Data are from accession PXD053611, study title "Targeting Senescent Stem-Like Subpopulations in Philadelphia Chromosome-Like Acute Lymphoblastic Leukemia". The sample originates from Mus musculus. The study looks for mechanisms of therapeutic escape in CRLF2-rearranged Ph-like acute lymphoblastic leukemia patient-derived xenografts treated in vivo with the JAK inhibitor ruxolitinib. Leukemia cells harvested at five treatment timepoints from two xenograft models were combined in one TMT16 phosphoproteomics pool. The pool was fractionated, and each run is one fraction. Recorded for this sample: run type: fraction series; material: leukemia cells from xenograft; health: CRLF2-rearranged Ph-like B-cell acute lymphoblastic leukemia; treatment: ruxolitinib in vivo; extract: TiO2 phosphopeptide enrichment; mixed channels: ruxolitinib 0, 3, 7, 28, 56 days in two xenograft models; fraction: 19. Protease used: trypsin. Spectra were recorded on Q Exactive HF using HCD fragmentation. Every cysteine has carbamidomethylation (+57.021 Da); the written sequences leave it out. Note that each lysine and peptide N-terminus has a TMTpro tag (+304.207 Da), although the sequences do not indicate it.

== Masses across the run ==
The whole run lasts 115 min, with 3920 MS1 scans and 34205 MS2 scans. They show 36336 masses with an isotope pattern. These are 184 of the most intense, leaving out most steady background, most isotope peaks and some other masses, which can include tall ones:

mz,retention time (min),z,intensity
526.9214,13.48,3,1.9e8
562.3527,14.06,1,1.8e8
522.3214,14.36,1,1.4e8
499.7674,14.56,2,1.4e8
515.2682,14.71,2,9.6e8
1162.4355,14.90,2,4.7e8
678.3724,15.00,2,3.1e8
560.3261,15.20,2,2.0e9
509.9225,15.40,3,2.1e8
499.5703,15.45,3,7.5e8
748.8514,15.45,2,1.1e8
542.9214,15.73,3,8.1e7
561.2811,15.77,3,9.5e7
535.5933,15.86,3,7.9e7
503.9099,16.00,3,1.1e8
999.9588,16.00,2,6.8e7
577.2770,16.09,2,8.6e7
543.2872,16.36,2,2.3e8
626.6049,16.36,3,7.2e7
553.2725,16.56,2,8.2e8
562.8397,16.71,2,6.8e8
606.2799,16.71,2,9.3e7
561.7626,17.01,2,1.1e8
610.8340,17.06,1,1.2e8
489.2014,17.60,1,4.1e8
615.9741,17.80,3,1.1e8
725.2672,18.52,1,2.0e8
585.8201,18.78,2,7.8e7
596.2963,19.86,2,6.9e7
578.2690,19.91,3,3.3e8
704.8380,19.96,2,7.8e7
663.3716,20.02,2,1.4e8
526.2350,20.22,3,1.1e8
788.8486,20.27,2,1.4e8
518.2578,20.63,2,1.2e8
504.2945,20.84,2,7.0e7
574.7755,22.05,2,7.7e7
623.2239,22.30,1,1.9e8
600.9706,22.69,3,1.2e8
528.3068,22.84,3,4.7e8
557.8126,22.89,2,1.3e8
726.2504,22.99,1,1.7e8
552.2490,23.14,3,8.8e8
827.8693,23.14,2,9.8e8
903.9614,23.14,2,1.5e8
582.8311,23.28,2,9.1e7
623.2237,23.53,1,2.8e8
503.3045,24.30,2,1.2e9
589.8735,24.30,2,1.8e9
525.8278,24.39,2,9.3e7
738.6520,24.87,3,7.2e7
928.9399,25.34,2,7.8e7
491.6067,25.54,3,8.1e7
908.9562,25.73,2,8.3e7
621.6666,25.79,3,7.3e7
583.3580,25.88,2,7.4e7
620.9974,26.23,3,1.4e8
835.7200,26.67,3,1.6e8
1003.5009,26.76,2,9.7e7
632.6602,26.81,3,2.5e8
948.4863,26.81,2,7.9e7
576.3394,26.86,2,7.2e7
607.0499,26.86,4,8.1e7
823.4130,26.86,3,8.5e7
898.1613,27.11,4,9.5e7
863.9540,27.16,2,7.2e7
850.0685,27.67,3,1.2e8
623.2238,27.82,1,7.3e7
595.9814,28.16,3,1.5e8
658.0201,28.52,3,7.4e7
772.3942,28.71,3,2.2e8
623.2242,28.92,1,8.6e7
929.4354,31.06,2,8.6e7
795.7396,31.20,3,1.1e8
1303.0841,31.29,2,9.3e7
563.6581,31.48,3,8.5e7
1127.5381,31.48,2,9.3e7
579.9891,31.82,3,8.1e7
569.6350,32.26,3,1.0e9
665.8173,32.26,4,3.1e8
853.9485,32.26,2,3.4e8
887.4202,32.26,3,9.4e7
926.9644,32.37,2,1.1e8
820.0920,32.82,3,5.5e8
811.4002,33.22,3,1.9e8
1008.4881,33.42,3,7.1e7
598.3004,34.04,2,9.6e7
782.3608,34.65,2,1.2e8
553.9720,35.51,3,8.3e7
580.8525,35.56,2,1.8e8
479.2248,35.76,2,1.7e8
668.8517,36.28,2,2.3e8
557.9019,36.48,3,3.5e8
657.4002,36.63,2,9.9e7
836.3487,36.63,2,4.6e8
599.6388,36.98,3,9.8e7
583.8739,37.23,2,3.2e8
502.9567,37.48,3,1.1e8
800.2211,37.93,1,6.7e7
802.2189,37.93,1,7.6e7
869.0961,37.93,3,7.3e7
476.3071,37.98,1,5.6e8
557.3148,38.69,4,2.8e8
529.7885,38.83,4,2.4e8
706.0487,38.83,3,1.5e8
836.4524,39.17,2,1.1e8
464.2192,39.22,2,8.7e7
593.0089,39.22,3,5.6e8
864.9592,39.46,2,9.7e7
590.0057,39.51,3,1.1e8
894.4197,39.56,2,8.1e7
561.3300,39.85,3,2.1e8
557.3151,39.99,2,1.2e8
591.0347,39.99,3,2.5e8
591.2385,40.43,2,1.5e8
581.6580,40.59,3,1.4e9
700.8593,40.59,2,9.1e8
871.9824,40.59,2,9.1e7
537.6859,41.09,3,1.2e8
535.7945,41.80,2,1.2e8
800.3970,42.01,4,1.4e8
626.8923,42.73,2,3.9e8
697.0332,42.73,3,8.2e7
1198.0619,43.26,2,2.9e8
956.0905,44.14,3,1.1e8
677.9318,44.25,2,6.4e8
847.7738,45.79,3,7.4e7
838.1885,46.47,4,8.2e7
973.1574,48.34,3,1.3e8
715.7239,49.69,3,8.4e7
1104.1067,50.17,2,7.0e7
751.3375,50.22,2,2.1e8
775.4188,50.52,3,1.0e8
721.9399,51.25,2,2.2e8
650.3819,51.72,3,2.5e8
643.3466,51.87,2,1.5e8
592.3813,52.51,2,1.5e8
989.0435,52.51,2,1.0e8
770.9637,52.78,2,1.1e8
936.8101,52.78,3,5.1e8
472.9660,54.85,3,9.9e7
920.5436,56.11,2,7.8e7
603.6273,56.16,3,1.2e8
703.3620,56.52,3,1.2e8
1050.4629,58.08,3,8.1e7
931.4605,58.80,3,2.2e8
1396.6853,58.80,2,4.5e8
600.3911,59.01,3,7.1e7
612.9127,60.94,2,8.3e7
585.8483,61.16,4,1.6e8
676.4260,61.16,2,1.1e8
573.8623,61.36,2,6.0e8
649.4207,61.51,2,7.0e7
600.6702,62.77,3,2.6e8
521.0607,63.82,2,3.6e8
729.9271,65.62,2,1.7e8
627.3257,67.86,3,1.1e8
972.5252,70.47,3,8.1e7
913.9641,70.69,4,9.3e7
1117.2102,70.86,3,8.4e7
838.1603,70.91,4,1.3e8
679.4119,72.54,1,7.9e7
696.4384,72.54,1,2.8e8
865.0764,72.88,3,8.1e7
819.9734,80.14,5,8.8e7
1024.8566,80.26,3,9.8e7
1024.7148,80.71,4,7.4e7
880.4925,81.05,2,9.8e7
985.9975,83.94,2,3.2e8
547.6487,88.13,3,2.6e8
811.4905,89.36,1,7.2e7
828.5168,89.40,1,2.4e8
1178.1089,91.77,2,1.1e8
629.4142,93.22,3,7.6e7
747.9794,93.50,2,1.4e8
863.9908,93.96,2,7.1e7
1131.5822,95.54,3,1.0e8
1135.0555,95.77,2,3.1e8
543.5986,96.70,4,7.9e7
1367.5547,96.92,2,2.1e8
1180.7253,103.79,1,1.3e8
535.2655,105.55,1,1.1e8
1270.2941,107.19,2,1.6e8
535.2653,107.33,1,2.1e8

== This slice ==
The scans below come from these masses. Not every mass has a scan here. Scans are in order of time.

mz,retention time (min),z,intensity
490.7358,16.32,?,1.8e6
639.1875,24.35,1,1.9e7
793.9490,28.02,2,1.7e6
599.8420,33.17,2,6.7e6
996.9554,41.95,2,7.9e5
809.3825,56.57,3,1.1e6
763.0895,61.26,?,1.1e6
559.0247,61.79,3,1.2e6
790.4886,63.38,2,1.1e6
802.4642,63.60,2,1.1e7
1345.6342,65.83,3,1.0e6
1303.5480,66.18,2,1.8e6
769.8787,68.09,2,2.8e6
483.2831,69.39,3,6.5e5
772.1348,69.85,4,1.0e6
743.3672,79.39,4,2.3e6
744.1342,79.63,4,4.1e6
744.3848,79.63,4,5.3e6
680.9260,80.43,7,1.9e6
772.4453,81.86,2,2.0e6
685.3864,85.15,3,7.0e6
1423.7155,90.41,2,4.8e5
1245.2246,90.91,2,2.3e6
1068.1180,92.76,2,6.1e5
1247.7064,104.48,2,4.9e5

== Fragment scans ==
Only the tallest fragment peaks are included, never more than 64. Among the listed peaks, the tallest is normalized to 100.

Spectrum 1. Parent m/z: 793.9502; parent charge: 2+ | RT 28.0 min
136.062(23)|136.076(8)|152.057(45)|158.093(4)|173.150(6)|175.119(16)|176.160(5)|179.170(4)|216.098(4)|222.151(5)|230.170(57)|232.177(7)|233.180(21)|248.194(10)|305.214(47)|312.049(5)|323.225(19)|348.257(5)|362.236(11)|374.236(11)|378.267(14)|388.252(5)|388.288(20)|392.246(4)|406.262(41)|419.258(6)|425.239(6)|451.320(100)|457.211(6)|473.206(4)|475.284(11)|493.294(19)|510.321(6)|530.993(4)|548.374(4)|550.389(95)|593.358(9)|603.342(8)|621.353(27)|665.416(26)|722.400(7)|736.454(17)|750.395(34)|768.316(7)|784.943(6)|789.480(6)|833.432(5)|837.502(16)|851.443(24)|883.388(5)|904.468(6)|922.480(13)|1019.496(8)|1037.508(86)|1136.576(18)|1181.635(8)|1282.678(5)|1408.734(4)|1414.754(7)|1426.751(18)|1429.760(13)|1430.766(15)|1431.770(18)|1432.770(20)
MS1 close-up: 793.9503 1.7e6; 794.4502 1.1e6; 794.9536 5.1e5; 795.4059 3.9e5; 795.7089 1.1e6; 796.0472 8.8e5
Sequence: TSQETADVK
Reliability: very high, 99%
Close rivals: none close
Fragment annotation: 216.098 = internal SQ | 305.214 = cleaved tag | 378.267 = a1 | 406.262 = b1 | 419.258 = y5++ | 451.320 = y1 | 475.284 = b2-H2O | 493.294 = b2 | 550.389 = y2 | 593.358 = a3 | 603.342 = b3-H2O | 621.353 = b3 | 665.416 = y3 | 722.400 = a4 | 736.454 = y4 | 750.395 = b4 | 784.943 = prec-H2O++ | 833.432 = b5-H2O | 837.502 = y5 | 851.443 = b5 | 904.468 = b6-H2O | 922.480 = b6 | 1019.496 = b7-H2O | 1037.508 = b7 | 1136.576 = b8 | 1181.635 = y8

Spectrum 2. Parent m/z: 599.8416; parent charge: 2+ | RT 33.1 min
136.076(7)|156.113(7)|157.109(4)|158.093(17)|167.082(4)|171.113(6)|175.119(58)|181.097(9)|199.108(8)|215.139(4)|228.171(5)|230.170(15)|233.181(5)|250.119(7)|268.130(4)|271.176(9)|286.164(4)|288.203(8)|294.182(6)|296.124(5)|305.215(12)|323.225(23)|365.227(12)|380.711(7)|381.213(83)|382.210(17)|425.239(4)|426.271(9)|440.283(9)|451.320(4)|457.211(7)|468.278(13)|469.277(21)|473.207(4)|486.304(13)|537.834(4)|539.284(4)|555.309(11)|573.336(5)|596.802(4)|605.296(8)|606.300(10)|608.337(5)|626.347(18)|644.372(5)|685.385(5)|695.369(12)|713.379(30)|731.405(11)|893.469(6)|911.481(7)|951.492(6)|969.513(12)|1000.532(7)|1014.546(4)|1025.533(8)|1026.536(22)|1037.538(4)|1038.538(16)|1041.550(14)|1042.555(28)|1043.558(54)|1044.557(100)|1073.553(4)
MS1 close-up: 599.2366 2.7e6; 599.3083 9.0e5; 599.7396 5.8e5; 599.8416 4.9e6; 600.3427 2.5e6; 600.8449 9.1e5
Sequence: YSASPTLR
Reliability: very high, 99%
Close rivals: none close
Fragment annotation: 136.076 = immonium Y | 157.109 = y1-H2O | 158.093 = y1-NH3 | 175.119 = y1 | 271.176 = y2-NH3 | 288.203 = y2 | 305.215 = cleaved tag | 440.283 = a1 | 468.278 = b1 | 469.277 = y4-NH3 | 486.304 = y4 | 555.309 = b2 | 573.336 = y5 | 608.337 = b3-H2O | 626.347 = b3 | 644.372 = y6 | 685.385 = a4 | 695.369 = b4-H2O | 713.379 = b4 | 731.405 = y7 | 893.469 = b6-H2O | 911.481 = b6

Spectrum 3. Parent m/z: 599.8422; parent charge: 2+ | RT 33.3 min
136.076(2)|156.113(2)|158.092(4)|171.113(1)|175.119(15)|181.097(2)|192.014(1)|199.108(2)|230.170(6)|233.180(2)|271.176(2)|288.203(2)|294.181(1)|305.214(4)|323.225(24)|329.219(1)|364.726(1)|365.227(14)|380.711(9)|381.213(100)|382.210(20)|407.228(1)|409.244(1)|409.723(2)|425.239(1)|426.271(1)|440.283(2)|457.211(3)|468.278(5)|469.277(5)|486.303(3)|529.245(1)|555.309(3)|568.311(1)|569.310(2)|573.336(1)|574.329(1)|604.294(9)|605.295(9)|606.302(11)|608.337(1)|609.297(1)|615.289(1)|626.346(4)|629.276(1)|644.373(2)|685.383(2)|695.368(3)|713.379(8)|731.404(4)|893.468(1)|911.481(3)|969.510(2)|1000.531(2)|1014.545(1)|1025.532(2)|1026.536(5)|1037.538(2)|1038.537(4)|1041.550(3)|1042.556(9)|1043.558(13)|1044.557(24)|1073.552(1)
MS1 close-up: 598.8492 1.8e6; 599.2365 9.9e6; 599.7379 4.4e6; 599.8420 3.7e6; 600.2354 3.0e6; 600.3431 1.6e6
Same precursor as scan 2 and at about the same time. Recurring here: that scan's b4, b6, y1, y2, y4, y5, y6 and y7.
Sequence: YSASPTLR
Reliability: very high, 99%
Close rivals: none close
Fragment annotation: 136.076 = immonium Y | 158.092 = y1-NH3 | 175.119 = y1 | 271.176 = y2-NH3 | 288.203 = y2 | 305.214 = cleaved tag | 440.283 = a1 | 468.278 = b1 | 469.277 = y4-NH3 | 486.303 = y4 | 555.309 = b2 | 573.336 = y5 | 608.337 = b3-H2O | 626.346 = b3 | 644.373 = y6 | 685.383 = a4 | 695.368 = b4-H2O | 713.379 = b4 | 731.404 = y7 | 893.468 = b6-H2O | 911.481 = b6

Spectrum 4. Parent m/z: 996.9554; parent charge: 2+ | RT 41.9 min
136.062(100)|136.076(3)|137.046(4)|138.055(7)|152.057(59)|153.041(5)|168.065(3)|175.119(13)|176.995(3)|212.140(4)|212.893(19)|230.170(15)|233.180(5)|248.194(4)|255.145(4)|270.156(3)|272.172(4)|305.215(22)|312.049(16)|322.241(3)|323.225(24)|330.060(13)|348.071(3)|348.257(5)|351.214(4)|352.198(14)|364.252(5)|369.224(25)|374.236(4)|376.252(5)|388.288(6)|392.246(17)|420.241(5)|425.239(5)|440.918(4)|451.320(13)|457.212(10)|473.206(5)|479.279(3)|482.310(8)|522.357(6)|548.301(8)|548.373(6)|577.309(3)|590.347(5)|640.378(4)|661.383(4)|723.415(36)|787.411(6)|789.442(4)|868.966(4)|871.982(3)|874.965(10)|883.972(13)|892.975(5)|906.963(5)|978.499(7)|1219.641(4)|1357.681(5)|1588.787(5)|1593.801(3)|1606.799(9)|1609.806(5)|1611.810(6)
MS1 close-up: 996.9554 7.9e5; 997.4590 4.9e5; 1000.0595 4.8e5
Sequence: SSS[+79.9663]LQGM[+15.9949]DM[+15.9949]ASLPPR
Reliability: very high, 98%
Close rivals: none close
Fragment annotation: 175.119 = y1 | 255.145 = y2-NH3 | 272.172 = y2 | 305.215 = cleaved tag | 351.214 = y3-H2O | 352.198 = y3-NH3 | 364.252 = a1 | 369.224 = y3 | 392.246 = b1 | 479.279 = b2 | 482.310 = y4 | 548.301 = b3-H3PO4 | 640.378 = y6 | 661.383 = b4-H3PO4 | 723.415 = y7-CH4SO | 787.411 = y7 | 789.442 = b5-H3PO4

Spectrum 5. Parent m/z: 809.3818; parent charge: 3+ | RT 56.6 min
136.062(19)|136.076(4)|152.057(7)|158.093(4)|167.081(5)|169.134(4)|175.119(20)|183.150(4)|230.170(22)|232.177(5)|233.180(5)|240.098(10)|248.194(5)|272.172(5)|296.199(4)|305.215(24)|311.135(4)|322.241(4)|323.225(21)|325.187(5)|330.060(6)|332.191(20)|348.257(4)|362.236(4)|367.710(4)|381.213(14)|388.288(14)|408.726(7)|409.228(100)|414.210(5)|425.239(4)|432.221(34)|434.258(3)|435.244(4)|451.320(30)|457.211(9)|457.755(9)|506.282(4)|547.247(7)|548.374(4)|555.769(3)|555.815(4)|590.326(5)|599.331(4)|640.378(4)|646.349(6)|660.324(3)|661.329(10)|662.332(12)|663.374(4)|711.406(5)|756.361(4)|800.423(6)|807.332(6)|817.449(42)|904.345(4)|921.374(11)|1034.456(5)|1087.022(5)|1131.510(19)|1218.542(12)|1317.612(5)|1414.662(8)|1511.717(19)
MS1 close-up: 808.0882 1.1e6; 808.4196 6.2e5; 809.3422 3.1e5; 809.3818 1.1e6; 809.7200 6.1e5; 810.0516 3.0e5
Sequence: SRDAT[+79.9663]PPVSPINMEDQER
Reliability: very high, 99%
Close rivals: none close
Fragment annotation: 158.093 = y1-NH3 | 175.119 = y1 | 305.215 = cleaved tag | 325.187 = internal PIN | 332.191 = b3++ | 367.710 = b4++ | 381.213 = internal PPVS | 409.228 = b5-H3PO4++ | 414.210 = y3-H2O | 432.221 = y3 | 457.755 = b6-H3PO4++ | 506.282 = b7-H3PO4++ | 547.247 = y4 | 555.815 = b8-H3PO4++ | 599.331 = b9-H3PO4++ | 646.349 = b3-NH3 | 663.374 = b3 | 756.361 = y13++ | 807.332 = y6 | 817.449 = b5-H3PO4 | 904.345 = y7-NH3 | 921.374 = y7 | 1034.456 = y8 | 1131.510 = y9 | 1218.542 = y10 | 1317.612 = y11 | 1414.662 = y12 | 1511.717 = y13

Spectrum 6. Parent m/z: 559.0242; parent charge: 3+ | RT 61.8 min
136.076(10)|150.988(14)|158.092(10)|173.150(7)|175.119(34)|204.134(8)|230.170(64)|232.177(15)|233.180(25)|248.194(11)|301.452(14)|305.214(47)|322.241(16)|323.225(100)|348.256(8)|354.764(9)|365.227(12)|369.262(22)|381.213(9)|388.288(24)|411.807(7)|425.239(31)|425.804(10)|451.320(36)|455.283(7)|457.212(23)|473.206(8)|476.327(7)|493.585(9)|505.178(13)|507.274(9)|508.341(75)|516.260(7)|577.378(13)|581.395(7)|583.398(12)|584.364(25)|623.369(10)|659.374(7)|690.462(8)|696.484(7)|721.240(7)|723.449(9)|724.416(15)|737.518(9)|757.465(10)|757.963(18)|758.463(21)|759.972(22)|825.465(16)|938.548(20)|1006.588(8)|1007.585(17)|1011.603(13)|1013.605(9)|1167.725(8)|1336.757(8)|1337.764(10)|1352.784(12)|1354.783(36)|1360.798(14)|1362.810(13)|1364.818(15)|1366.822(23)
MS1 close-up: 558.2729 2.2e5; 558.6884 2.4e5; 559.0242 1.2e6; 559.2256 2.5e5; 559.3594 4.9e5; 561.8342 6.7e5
Sequence: KLTTDGK
Reliability: very high, 99%
Close rivals: none close
Fragment annotation: 305.214 = cleaved tag | 369.262 = b1++ | 425.804 = b2++ | 451.320 = y1 | 476.327 = b3++ | 508.341 = y2 | 584.364 = b5++ | 623.369 = y3 | 724.416 = y4 | 737.518 = b1 | 825.465 = y5 | 938.548 = y6 | 1167.725 = b5

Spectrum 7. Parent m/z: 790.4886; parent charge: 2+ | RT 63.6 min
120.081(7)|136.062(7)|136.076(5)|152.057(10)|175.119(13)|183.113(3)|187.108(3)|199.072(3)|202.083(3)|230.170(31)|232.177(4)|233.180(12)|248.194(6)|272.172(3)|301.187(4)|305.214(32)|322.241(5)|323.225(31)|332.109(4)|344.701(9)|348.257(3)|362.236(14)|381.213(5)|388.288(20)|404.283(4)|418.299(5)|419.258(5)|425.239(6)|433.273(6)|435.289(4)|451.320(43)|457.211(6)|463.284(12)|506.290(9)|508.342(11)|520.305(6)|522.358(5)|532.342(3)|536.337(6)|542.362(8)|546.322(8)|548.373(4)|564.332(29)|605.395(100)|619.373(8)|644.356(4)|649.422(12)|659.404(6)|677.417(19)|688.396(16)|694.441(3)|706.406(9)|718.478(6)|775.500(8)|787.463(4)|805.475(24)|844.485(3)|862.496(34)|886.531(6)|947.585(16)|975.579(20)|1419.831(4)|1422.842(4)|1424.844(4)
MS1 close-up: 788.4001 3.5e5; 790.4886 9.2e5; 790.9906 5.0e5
Sequence: GTTIQGLPGK
Reliability: very high, 99%
Close rivals: none close
Fragment annotation: 305.214 = cleaved tag | 362.236 = b1 | 435.289 = a2 | 451.320 = y1 | 463.284 = b2 | 508.342 = y2 | 536.337 = a3 | 546.322 = b3-H2O | 564.332 = b3 | 605.395 = y3 | 649.422 = a4 | 659.404 = b4-H2O | 677.417 = b4 | 718.478 = y4 | 775.500 = y5 | 787.463 = b5-H2O | 805.475 = b5 | 844.485 = b6-H2O | 862.496 = b6 | 886.531 = y6-NH3 | 947.585 = a7 | 975.579 = b7

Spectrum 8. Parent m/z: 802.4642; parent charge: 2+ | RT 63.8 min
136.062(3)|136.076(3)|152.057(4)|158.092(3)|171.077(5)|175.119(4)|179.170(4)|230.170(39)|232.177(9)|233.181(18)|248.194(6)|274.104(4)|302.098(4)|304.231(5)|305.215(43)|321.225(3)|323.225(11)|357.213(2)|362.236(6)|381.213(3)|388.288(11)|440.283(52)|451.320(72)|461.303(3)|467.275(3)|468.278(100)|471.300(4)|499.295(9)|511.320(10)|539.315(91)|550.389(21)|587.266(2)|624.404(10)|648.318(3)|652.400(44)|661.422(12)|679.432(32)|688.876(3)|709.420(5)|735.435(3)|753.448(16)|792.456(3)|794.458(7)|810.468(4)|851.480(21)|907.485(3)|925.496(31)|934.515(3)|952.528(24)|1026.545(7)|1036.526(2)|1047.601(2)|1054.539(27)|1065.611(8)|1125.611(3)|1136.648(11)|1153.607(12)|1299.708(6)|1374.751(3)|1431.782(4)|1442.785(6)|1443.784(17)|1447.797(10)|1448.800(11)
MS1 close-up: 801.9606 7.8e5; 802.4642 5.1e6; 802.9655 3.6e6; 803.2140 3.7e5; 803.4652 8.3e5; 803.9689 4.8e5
Sequence: YALTGDEVK
Reliability: very high, 99%
Close rivals: none close
Fragment annotation: 136.076 = immonium Y | 274.104 = internal TGD | 302.098 = internal GDE | 305.215 = cleaved tag | 440.283 = a1 | 451.320 = y1 | 468.278 = b1 | 511.320 = a2 | 539.315 = b2 | 550.389 = y2 | 624.404 = a3 | 652.400 = b3 | 661.422 = y3-H2O | 679.432 = y3 | 735.435 = b4-H2O | 753.448 = b4 | 792.456 = b5-H2O | 794.458 = y4 | 810.468 = b5 | 851.480 = y5 | 907.485 = b6-H2O | 925.496 = b6 | 934.515 = y6-H2O | 952.528 = y6 | 1026.545 = a7 | 1036.526 = b7-H2O | 1047.601 = y7-H2O | 1054.539 = b7 | 1065.611 = y7 | 1125.611 = a8 | 1136.648 = y8 | 1153.607 = b8

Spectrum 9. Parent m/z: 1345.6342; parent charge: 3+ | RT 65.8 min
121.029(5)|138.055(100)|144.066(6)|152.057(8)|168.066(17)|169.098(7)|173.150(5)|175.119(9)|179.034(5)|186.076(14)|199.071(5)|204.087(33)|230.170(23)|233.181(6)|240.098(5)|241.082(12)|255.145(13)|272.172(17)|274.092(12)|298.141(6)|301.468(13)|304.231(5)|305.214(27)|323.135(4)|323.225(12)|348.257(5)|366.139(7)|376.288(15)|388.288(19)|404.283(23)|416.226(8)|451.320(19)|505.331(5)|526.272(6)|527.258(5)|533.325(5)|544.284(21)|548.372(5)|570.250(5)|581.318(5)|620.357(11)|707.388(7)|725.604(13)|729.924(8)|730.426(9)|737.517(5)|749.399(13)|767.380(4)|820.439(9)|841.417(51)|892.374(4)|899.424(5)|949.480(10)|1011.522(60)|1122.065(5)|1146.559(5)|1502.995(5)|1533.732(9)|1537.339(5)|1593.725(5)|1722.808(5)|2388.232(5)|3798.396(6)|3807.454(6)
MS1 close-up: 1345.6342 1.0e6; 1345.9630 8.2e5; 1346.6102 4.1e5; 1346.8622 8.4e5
Sequence: VSEEAESQQWDT[+79.9663]SKGDQVSQN[+0.9840]GLPAEQGSPR isolated at M+1
Reliability: high, 85%
Close rivals: none close
Fragment annotation: 175.119 = y1 | 255.145 = y2-NH3 | 272.172 = y2 | 298.141 = internal PAE | 305.214 = cleaved tag | 376.288 = a1 | 404.283 = b1 | 416.226 = y4 | 526.272 = y5-H2O | 527.258 = y5-NH3 | 544.284 = y5 | 570.250 = internal PAEQGS | 620.357 = b3 | 749.399 = b4 | 820.439 = b5 | 841.417 = y8 | 949.480 = b6 | 1011.522 = y10 | 1122.065 = y19-NH3++ | 1146.559 = b8-H2O | 1593.725 = b11 | 1722.808 = y17-H2O

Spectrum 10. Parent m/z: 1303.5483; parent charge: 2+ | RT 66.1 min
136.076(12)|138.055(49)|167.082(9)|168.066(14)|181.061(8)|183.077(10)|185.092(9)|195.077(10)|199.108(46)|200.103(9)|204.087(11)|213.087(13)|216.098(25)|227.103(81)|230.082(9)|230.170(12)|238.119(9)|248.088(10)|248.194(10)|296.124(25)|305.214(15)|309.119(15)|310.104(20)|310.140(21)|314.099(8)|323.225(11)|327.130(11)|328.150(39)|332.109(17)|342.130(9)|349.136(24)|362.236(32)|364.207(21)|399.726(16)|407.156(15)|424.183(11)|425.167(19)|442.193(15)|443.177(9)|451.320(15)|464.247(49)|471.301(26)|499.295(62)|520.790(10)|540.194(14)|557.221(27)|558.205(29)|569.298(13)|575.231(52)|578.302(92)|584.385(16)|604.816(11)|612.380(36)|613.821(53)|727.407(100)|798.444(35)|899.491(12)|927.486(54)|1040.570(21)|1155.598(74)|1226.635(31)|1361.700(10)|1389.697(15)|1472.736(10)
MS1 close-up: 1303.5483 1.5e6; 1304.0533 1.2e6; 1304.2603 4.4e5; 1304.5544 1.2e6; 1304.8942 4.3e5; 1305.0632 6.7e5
Sequence: GHLDAELDAYM[+15.9949]AQT[+79.9663]DPETND
Reliability: very high, 99%
Close rivals: none close
Fragment annotation: 136.076 = immonium Y | 185.092 = internal DP-CO | 199.108 = internal PE-CO | 200.103 = internal AQ | 213.087 = internal DP | 216.098 = internal TN | 227.103 = internal PE | 248.088 = y2 | 305.214 = cleaved tag | 310.140 = internal PET-H2O | 328.150 = internal PET | 332.109 = y3-NH3 | 342.130 = internal DPE | 349.136 = y3 | 362.236 = b1 | 442.193 = internal PETN | 443.177 = internal DPET | 471.301 = a2 | 499.295 = b2 | 557.221 = y5-H2O | 558.205 = y5-NH3 | 575.231 = y5 | 584.385 = a3 | 612.380 = b3 | 727.407 = b4 | 798.444 = b5 | 899.491 = a6 | 927.486 = b6 | 1040.570 = b7 | 1155.598 = b8 | 1226.635 = b9 | 1361.700 = a10 | 1389.697 = b10 | 1472.736 = b11-CH4SO

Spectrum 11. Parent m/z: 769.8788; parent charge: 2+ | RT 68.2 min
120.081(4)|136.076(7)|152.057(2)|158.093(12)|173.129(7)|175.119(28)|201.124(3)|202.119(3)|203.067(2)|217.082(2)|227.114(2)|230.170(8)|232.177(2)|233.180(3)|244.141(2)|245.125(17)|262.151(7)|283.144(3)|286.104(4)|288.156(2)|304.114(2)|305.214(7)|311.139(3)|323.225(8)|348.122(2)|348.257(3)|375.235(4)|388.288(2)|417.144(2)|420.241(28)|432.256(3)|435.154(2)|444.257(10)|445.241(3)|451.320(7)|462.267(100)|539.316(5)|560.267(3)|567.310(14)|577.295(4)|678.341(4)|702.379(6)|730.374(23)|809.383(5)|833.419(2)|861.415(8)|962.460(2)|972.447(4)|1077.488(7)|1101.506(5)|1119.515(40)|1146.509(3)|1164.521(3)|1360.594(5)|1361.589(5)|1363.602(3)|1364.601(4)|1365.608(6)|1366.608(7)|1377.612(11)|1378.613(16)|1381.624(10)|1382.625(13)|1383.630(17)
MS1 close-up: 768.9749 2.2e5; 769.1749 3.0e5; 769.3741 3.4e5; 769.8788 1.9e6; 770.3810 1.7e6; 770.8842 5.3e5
Sequence: DFYMTDSISR
Reliability: very high, 99%
Close rivals: none close
Fragment annotation: 120.081 = immonium F | 136.076 = immonium Y | 158.093 = y1-NH3 | 173.129 = internal SI-CO | 175.119 = y1 | 201.124 = internal SI | 203.067 = internal DS | 217.082 = internal TD | 244.141 = y2-H2O | 245.125 = y2-NH3 | 262.151 = y2 | 283.144 = internal FY-CO | 286.104 = internal TDS-H2O | 288.156 = internal SIS | 304.114 = internal TDS | 305.214 = cleaved tag | 311.139 = internal FY | 348.122 = internal MTD | 375.235 = y3 | 420.241 = b1 | 435.154 = internal MTDS | 444.257 = y4-H2O | 445.241 = y4-NH3 | 462.267 = y4 | 539.316 = a2 | 560.267 = y9++ | 567.310 = b2 | 577.295 = y5 | 678.341 = y6 | 702.379 = a3 | 730.374 = b3 | 809.383 = y7 | 833.419 = a4 | 861.415 = b4 | 962.460 = b5 | 972.447 = y8 | 1077.488 = b6 | 1101.506 = y9-H2O | 1119.515 = y9 | 1146.509 = b7-H2O | 1164.521 = b7

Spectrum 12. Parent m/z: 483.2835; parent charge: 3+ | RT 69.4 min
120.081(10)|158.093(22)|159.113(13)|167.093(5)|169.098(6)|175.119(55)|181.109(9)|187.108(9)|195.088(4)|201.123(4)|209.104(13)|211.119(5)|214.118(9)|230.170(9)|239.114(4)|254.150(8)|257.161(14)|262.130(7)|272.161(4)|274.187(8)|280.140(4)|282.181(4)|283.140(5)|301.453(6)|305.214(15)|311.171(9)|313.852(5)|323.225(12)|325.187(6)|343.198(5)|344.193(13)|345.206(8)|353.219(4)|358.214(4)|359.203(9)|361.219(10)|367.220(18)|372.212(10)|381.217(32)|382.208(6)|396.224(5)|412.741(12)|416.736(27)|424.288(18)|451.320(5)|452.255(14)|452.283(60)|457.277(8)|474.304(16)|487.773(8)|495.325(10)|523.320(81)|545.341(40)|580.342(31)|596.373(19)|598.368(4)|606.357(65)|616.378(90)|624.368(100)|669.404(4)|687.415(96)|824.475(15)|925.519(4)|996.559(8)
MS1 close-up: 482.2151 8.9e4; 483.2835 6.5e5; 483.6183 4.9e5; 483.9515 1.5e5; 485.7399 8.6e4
Sequence: FATHAAALSVR
Reliability: very high, 99%
Close rivals: none close
Fragment annotation: 120.081 = immonium F | 158.093 = y1-NH3 | 159.113 = internal SV-CO | 169.098 = internal SV-H2O | 175.119 = y1 | 181.109 = internal HA-CO | 187.108 = internal SV | 201.123 = internal LS | 209.104 = internal HA | 211.119 = internal TH-CO | 214.118 = internal AAA | 239.114 = internal TH | 254.150 = internal ALS-H2O | 257.161 = y2-NH3 | 272.161 = internal ALS | 274.187 = y2 | 280.140 = internal HAA | 305.214 = cleaved tag | 343.198 = internal AALS | 344.193 = y3-NH3 | 361.219 = y3 | 372.212 = b4-H2O++ | 381.217 = b4++ | 412.741 = y8++ | 416.736 = b5++ | 424.288 = a1 | 452.255 = b6++ | 452.283 = b1 | 457.277 = y4-NH3 | 474.304 = y4 | 487.773 = b7++ | 495.325 = a2 | 523.320 = b2 | 545.341 = y5 | 596.373 = a3 | 598.368 = y6-H2O | 606.357 = b3-H2O | 616.378 = y6 | 624.368 = b3 | 669.404 = y7-H2O | 687.415 = y7 | 824.475 = y8 | 925.519 = y9 | 996.559 = y10

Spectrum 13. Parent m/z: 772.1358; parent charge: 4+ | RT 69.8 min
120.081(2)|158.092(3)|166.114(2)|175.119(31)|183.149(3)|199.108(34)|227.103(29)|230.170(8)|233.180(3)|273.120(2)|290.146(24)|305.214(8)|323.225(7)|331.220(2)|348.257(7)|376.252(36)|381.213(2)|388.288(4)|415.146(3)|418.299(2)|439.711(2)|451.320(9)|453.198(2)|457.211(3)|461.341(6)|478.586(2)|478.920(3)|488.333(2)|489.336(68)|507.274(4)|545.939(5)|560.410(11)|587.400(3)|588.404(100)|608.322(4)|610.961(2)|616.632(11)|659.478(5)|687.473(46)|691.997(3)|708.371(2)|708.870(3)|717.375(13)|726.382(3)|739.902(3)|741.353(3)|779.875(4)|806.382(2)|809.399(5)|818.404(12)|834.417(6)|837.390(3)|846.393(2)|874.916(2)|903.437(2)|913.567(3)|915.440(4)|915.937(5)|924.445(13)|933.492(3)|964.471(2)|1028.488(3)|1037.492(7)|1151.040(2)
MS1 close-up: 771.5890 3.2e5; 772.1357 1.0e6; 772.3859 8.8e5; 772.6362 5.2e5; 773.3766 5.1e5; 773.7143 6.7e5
Sequence: ALVVPEPEPDSDS[+79.9663]NQERKDDR isolated at M+1
Reliability: moderate, 75%
Close rivals: ALVVPEPEPDS[+79.9663]DSNQERKDDR isolated at M+1 [very low, 25%]
Fragment annotation for the first candidate: 158.092 = y1-NH3 | 175.119 = y1 | 199.108 = internal PE-CO | 227.103 = internal PE | 273.120 = y2-NH3 | 290.146 = y2 | 305.214 = cleaved tag | 348.257 = a1 | 376.252 = b1 | 415.146 = internal PDSD | 453.198 = internal PEPE | 461.341 = a2 | 489.336 = b2 | 560.410 = a3 | 588.404 = b3 | 659.478 = a4 | 687.473 = b4 | 717.375 = y9-H3PO4++ | 818.404 = y11-H3PO4++ | 913.567 = b6 | 924.445 = y13-H3PO4++ | 1037.492 = y15-H3PO4++

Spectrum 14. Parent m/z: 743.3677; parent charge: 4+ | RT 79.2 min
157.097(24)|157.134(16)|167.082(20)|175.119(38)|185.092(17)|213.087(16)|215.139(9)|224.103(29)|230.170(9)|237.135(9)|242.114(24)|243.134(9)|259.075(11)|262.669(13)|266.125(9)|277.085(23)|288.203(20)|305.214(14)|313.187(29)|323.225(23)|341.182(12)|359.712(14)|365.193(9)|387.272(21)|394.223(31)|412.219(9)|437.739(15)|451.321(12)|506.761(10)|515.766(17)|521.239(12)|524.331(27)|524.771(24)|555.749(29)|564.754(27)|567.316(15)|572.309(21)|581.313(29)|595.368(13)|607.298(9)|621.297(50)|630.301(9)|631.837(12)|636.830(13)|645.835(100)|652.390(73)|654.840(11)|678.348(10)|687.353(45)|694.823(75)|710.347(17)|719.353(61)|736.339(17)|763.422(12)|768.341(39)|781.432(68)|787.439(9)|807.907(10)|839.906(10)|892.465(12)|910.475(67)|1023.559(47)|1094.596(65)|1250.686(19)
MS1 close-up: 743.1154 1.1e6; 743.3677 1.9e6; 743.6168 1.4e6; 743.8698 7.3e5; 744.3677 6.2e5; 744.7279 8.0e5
Sequence: RQES[+79.9663]GSS[+79.9663]LEPPSGLALEDGAHVLR isolated at M+1
Reliability: very low, 25%
Close rivals: RQES[+79.9663]GS[+79.9663]SLEPPSGLALEDGAHVLR isolated at M+1 [very low, 25%]; RQES[+79.9663]GSSLEPPS[+79.9663]GLALEDGAHVLR isolated at M+1 [very low, 20%]; RQES[+79.9663]GS[+79.9663]SLEPPSGLALDEGAHVLR isolated at M+1 [very low, 10%]
Fragment annotation for the first candidate: 175.119 = y1 | 224.103 = internal PSG-H2O | 242.114 = internal PSG | 262.669 = y4++ | 266.125 = internal GAH | 288.203 = y2 | 305.214 = cleaved tag | 359.712 = b3++ | 365.193 = internal GAHV | 387.272 = y3 | 394.223 = b4-H3PO4++ | 524.331 = y4 | 595.368 = y5 | 652.390 = y6 | 787.439 = b4-H3PO4 | 1250.686 = y12

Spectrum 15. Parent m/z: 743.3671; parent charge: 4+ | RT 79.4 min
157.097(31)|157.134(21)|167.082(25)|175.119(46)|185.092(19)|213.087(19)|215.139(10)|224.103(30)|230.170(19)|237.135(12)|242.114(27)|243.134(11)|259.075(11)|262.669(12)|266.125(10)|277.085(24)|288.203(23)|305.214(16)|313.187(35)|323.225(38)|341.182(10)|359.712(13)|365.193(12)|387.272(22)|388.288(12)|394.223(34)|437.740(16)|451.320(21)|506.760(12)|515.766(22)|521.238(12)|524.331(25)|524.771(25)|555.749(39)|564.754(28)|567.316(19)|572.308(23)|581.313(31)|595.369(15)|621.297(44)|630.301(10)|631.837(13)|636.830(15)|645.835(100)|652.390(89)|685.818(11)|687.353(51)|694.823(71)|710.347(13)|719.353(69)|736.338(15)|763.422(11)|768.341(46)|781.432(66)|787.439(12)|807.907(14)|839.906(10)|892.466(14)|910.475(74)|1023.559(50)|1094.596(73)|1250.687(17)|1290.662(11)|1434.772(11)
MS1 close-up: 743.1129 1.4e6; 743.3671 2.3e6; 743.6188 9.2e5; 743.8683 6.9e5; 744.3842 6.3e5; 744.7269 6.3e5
Sequence: RQES[+79.9663]GSS[+79.9663]LEPPSGLALEDGAHVLR isolated at M+1
Reliability: low, 40%
Close rivals: RQES[+79.9663]GS[+79.9663]SLEPPSGLALEDGAHVLR isolated at M+1 [very low, 35%]; RQES[+79.9663]GS[+79.9663]SLEPPSGLALDEGAHVLR isolated at M+1 [very low, 10%]
Fragment annotation for the first candidate: 175.119 = y1 | 224.103 = internal PSG-H2O | 242.114 = internal PSG | 262.669 = y4++ | 266.125 = internal GAH | 288.203 = y2 | 305.214 = cleaved tag | 359.712 = b3++ | 365.193 = internal GAHV | 387.272 = y3 | 394.223 = b4-H3PO4++ | 524.331 = y4 | 595.369 = y5 | 652.390 = y6 | 787.439 = b4-H3PO4 | 1250.687 = y12 | 1434.772 = y14

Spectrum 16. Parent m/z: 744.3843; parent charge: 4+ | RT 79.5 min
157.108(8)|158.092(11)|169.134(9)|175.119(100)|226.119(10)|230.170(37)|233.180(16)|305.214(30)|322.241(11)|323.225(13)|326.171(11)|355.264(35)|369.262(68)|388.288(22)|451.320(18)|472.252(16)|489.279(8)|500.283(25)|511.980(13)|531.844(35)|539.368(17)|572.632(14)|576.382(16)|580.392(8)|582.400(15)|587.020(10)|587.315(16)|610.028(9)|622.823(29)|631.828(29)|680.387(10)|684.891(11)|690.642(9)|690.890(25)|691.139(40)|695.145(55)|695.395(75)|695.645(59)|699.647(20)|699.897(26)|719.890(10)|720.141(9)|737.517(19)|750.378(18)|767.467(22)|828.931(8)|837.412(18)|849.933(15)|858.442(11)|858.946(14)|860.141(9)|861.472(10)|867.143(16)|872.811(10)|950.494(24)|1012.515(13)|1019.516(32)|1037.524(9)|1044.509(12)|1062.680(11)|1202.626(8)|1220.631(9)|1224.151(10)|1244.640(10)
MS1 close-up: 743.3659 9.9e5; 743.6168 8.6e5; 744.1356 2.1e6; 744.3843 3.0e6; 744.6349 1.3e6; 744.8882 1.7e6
Sequence: KPIDS[+79.9663]LRDS[+79.9663]RSLSYSPVER isolated at M+1
Reliability: low, 55%
Close rivals: KPIDSLRDS[+79.9663]RS[+79.9663]LSYSPVER isolated at M+1 [very low, 25%]; KPIDS[+79.9663]LRDSRS[+79.9663]LSYSPVER isolated at M+1 [very low, 15%]
Fragment annotation for the first candidate: 157.108 = y1-H2O | 158.092 = y1-NH3 | 175.119 = y1 | 305.214 = cleaved tag | 326.171 = internal PID | 369.262 = b1++ | 500.283 = y4 | 531.844 = b4++ | 587.315 = y5 | 631.828 = y11-H3PO4++ | 737.517 = b1 | 750.378 = y6 | 837.412 = y7 | 950.494 = y8 | 1012.515 = b11++ | 1019.516 = y9-H2O | 1037.524 = y9 | 1062.680 = b4

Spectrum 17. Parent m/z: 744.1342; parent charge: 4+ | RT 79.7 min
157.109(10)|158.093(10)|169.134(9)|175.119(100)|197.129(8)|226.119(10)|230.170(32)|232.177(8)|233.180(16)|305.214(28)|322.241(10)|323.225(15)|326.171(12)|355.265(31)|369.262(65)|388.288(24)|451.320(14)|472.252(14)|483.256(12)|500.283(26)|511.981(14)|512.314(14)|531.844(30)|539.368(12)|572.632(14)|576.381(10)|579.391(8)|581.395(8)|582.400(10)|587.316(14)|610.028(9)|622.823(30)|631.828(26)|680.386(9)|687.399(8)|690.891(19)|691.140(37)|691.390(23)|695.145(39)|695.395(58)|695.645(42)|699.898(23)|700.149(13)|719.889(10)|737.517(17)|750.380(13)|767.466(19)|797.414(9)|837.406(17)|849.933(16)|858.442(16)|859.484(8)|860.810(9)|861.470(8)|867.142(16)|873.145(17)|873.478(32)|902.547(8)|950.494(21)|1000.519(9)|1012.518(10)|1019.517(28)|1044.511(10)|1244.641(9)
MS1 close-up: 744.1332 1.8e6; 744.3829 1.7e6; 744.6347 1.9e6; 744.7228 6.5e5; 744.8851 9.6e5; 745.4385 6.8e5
Sequence: KPIDSLRDS[+79.9663]RS[+79.9663]LSYSPVER
Reliability: low, 55%
Close rivals: KPIDS[+79.9663]LRDSRS[+79.9663]LSYSPVER [very low, 35%]; KPIDS[+79.9663]LRDS[+79.9663]RSLSYSPVER [very low, 10%]
Fragment annotation for the first candidate: 157.109 = y1-H2O | 158.093 = y1-NH3 | 175.119 = y1 | 305.214 = cleaved tag | 326.171 = internal PID | 369.262 = b1++ | 472.252 = internal DSLR | 483.256 = y4-NH3 | 500.283 = y4 | 511.981 = b8+++ | 512.314 = b8+++ iso1 | 531.844 = b4++ | 587.316 = y5 | 737.517 = b1 | 750.380 = y6 | 767.466 = b8++ | 837.406 = y7 | 950.494 = y8 | 1012.518 = b11++ | 1019.517 = y9-H3PO4

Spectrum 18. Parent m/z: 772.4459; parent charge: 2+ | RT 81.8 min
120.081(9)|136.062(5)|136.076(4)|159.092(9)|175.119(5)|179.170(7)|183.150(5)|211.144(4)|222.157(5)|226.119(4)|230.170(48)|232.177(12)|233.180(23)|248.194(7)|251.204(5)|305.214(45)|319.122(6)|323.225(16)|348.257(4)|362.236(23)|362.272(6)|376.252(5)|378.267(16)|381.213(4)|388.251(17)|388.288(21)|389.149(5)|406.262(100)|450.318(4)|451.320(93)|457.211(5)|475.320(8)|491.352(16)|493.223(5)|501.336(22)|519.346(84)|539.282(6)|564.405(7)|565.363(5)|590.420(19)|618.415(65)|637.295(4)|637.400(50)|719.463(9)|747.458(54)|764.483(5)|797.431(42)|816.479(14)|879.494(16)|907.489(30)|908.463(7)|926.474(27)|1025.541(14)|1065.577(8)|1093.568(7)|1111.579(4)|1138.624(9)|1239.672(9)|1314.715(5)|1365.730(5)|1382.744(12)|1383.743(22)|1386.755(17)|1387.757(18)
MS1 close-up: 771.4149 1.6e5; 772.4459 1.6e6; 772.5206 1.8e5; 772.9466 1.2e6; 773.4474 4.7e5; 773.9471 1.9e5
Sequence: TLVECWK
Reliability: very high, 99%
Close rivals: none close
Fragment annotation: 159.092 = immonium W | 305.214 = cleaved tag | 378.267 = a1 | 389.149 = internal VEC | 406.262 = b1 | 451.320 = y1 | 491.352 = a2 | 501.336 = b2-H2O | 519.346 = b2 | 590.420 = a3 | 618.415 = b3 | 637.400 = y2 | 719.463 = a4 | 747.458 = b4 | 797.431 = y3 | 879.494 = a5 | 907.489 = b5 | 908.463 = y4-H2O | 926.474 = y4 | 1025.541 = y5 | 1065.577 = a6 | 1093.568 = b6 | 1138.624 = y6

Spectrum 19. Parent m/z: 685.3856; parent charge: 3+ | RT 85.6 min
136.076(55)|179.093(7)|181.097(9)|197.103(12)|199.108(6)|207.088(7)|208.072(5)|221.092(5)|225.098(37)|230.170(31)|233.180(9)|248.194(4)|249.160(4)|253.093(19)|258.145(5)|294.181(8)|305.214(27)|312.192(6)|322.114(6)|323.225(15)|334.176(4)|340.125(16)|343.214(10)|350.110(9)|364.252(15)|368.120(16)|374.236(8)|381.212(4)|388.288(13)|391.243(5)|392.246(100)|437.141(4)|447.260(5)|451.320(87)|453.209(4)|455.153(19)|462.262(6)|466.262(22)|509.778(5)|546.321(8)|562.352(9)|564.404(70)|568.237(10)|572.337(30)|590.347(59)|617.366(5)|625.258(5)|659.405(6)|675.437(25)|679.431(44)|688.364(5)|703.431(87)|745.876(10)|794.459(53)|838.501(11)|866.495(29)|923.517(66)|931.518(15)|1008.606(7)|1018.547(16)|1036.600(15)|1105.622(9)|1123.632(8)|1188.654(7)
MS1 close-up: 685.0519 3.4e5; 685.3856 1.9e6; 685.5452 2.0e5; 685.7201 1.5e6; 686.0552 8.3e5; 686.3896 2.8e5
Sequence: SPTLYGISHDDLK
Reliability: very high, 99%
Close rivals: none close
Fragment annotation: 136.076 = immonium Y | 181.097 = internal PT-H2O | 197.103 = internal SH-CO | 199.108 = internal PT | 207.088 = internal SH-H2O | 221.092 = internal YG | 225.098 = internal SH | 253.093 = internal HD | 258.145 = internal GIS | 294.181 = internal PTL-H2O | 305.214 = cleaved tag | 312.192 = internal PTL | 322.114 = internal SHD-H2O | 334.176 = internal LYG | 340.125 = internal SHD | 364.252 = a1 | 368.120 = internal HDD | 392.246 = b1 | 447.260 = internal LYGI | 451.320 = y1 | 453.209 = internal ISHD | 455.153 = internal SHDD | 466.262 = y5++ | 509.778 = y6++ | 562.352 = a3 | 564.404 = y2 | 572.337 = b3-H2O | 590.347 = b3 | 675.437 = a4 | 679.431 = y3 | 688.364 = b10++ | 703.431 = b4 | 745.876 = b11++ | 794.459 = y4 | 838.501 = a5 | 866.495 = b5 | 923.517 = b6 | 931.518 = y5 | 1008.606 = a7 | 1018.547 = y6 | 1036.600 = b7 | 1105.622 = b8-H2O | 1123.632 = b8 | 1188.654 = y8

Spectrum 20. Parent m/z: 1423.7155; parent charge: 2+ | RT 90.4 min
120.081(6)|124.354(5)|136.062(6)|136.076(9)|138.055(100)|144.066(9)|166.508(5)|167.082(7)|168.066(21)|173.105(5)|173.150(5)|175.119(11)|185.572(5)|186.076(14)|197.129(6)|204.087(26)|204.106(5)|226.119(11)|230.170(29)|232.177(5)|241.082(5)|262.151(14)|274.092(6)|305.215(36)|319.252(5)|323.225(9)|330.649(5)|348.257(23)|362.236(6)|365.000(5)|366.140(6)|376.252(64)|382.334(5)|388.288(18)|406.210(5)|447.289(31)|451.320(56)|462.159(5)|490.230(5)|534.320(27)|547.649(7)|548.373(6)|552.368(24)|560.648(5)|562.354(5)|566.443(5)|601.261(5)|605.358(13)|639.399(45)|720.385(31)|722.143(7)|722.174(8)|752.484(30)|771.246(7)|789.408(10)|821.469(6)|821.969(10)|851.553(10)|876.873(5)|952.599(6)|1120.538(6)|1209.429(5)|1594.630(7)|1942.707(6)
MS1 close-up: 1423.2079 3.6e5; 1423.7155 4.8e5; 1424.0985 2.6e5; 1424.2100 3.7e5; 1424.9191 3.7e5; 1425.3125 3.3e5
Sequence: AASADS[+79.9663]TTEGTPTDGFTVLSTK isolated at M+1
Reliability: low, 50%
Close rivals: AASADSTTEGT[+79.9663]PTDGFTVLSTK isolated at M+1 [very low, 15%]; AASADST[+79.9663]TEGTPTDGFTVLSTK isolated at M+1 [very low, 10%]; AASADSTT[+79.9663]EGTPTDGFTVLSTK isolated at M+1 [very low, 10%]
Fragment annotation for the first candidate: 120.081 = immonium F | 305.215 = cleaved tag | 348.257 = a1 | 376.252 = b1 | 447.289 = b2 | 451.320 = y1 | 534.320 = b3 | 552.368 = y2 | 605.358 = b4 | 639.399 = y3 | 720.385 = b5 | 752.484 = y4 | 789.408 = b6-H3PO4 | 851.553 = y5 | 952.599 = y6 | 1120.538 = b9-H3PO4

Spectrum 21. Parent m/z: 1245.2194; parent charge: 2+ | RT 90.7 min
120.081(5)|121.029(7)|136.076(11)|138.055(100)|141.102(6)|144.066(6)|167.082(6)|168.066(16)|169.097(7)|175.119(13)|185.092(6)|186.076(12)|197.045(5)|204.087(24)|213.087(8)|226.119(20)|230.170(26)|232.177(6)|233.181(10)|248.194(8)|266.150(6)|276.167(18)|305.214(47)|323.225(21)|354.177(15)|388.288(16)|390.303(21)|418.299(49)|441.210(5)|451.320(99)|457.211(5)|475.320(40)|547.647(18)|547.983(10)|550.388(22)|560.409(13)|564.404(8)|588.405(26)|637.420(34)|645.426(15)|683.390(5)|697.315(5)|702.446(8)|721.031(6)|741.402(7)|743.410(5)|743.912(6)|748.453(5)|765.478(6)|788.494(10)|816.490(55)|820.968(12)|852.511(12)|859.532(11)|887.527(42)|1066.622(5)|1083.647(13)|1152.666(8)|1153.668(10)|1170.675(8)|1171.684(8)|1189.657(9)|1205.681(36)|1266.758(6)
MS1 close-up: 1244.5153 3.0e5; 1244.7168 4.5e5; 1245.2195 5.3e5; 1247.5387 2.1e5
Sequence: LGLGGNAPVSIPQQSQSVK isolated at M+1
Reliability: high, 90%
Close rivals: none close
Fragment annotation: 141.102 = internal AP-CO | 169.097 = internal AP | 226.119 = internal PQ | 305.214 = cleaved tag | 354.177 = internal PQQ | 390.303 = a1 | 418.299 = b1 | 441.210 = internal PQQS | 451.320 = y1 | 475.320 = b2 | 550.388 = y2 | 560.409 = a3 | 588.405 = b3 | 637.420 = y3 | 645.426 = b4 | 702.446 = b5 | 748.453 = y4-NH3 | 765.478 = y4 | 788.494 = a6 | 816.490 = b6 | 852.511 = y5 | 859.532 = a7 | 887.527 = b7 | 1066.622 = b9-NH3 | 1083.647 = b9 | 1152.666 = b10-H2O | 1153.668 = b10-H2O iso1 | 1170.675 = b10 | 1171.684 = b10 iso1 | 1205.681 = y8

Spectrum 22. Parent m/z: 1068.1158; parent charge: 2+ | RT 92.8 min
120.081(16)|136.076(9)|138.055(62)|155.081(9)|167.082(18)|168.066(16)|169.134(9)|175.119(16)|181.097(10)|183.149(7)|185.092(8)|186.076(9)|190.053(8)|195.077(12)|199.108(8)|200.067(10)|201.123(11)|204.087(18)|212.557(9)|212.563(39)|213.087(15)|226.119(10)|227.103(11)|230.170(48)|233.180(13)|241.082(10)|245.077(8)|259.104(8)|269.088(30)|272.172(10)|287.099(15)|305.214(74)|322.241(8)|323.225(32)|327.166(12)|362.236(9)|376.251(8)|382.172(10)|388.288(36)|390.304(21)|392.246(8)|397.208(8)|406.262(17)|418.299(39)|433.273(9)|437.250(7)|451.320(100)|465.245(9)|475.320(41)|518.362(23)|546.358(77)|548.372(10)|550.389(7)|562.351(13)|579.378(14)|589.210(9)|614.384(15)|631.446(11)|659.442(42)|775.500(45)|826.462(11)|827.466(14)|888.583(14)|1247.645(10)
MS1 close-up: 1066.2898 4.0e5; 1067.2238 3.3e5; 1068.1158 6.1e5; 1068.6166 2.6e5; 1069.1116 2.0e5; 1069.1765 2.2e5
Sequence: LGALPDSSSDLPVQK
Reliability: high, 95%
Close rivals: none close
Fragment annotation: 305.214 = cleaved tag | 390.304 = a1 | 397.208 = internal ALPD | 418.299 = b1 | 451.320 = y1 | 475.320 = b2 | 518.362 = a3 | 546.358 = b3 | 562.351 = y2-NH3 | 579.378 = y2 | 589.210 = internal PDSSSD | 631.446 = a4 | 659.442 = b4 | 775.500 = y4 | 888.583 = y5 | 1247.645 = b10

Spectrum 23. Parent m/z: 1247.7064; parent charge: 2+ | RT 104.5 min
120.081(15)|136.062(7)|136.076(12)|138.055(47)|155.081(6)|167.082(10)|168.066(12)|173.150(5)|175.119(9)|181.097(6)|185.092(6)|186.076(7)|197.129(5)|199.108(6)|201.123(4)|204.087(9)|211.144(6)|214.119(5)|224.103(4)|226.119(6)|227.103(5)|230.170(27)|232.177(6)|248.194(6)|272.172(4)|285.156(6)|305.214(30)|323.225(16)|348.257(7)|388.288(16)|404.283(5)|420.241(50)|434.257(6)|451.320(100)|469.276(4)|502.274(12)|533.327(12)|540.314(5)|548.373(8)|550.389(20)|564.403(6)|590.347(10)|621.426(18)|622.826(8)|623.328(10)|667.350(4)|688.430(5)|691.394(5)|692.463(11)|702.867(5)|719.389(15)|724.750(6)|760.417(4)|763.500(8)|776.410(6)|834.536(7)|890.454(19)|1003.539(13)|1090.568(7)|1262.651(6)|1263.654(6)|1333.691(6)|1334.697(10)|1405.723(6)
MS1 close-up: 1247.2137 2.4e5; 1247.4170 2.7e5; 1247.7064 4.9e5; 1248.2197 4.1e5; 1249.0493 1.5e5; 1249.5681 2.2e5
Sequence: DIGEGNLSTAAAAALAAAAVK isolated at M+1
Reliability: very low, 35%
Close rivals: none close
Fragment annotation: 201.123 = internal LS | 214.119 = internal AAA | 285.156 = internal GNL | 305.214 = cleaved tag | 420.241 = b1 | 451.320 = y1 | 533.327 = b2 | 550.389 = y2 | 590.347 = b3 | 621.426 = y3 | 691.394 = a4 | 692.463 = y4 | 719.389 = b4 | 763.500 = y5 | 776.410 = b5 | 834.536 = y6 | 890.454 = b6 | 1003.539 = b7 | 1090.568 = b8 | 1262.651 = b10 | 1263.654 = b10 iso1 | 1333.691 = b11 | 1334.697 = b11 iso1

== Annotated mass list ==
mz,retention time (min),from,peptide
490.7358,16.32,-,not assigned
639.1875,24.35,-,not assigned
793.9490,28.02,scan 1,TSQETADVK
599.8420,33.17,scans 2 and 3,YSASPTLR
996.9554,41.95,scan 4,SSS[+79.9663]LQGM[+15.9949]DM[+15.9949]ASLPPR
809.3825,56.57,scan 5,SRDAT[+79.9663]PPVSPINMEDQER
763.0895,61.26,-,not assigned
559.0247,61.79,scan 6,KLTTDGK
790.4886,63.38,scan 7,GTTIQGLPGK
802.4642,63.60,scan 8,YALTGDEVK
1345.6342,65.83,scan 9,VSEEAESQQWDT[+79.9663]SKGDQVSQN[+0.9840]GLPAEQGSPR isolated at M+1
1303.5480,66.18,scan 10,GHLDAELDAYM[+15.9949]AQT[+79.9663]DPETND
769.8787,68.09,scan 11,DFYMTDSISR
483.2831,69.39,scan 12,FATHAAALSVR
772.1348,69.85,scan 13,ALVVPEPEPDSDS[+79.9663]NQERKDDR isolated at M+1 (site uncertain)
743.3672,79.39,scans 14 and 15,RQES[+79.9663]GSS[+79.9663]LEPPSGLALEDGAHVLR isolated at M+1 (only a guess)
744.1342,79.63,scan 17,KPIDSLRDS[+79.9663]RS[+79.9663]LSYSPVER (site uncertain)
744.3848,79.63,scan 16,KPIDS[+79.9663]LRDS[+79.9663]RSLSYSPVER isolated at M+1 (site uncertain)
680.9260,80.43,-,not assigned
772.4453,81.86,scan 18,TLVECWK
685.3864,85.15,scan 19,SPTLYGISHDDLK
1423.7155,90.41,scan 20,AASADS[+79.9663]TTEGTPTDGFTVLSTK isolated at M+1 (site uncertain)
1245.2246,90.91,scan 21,LGLGGNAPVSIPQQSQSVK isolated at M+1
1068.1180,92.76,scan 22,LGALPDSSSDLPVQK
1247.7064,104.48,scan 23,DIGEGNLSTAAAAALAAAAVK isolated at M+1 (only a guess)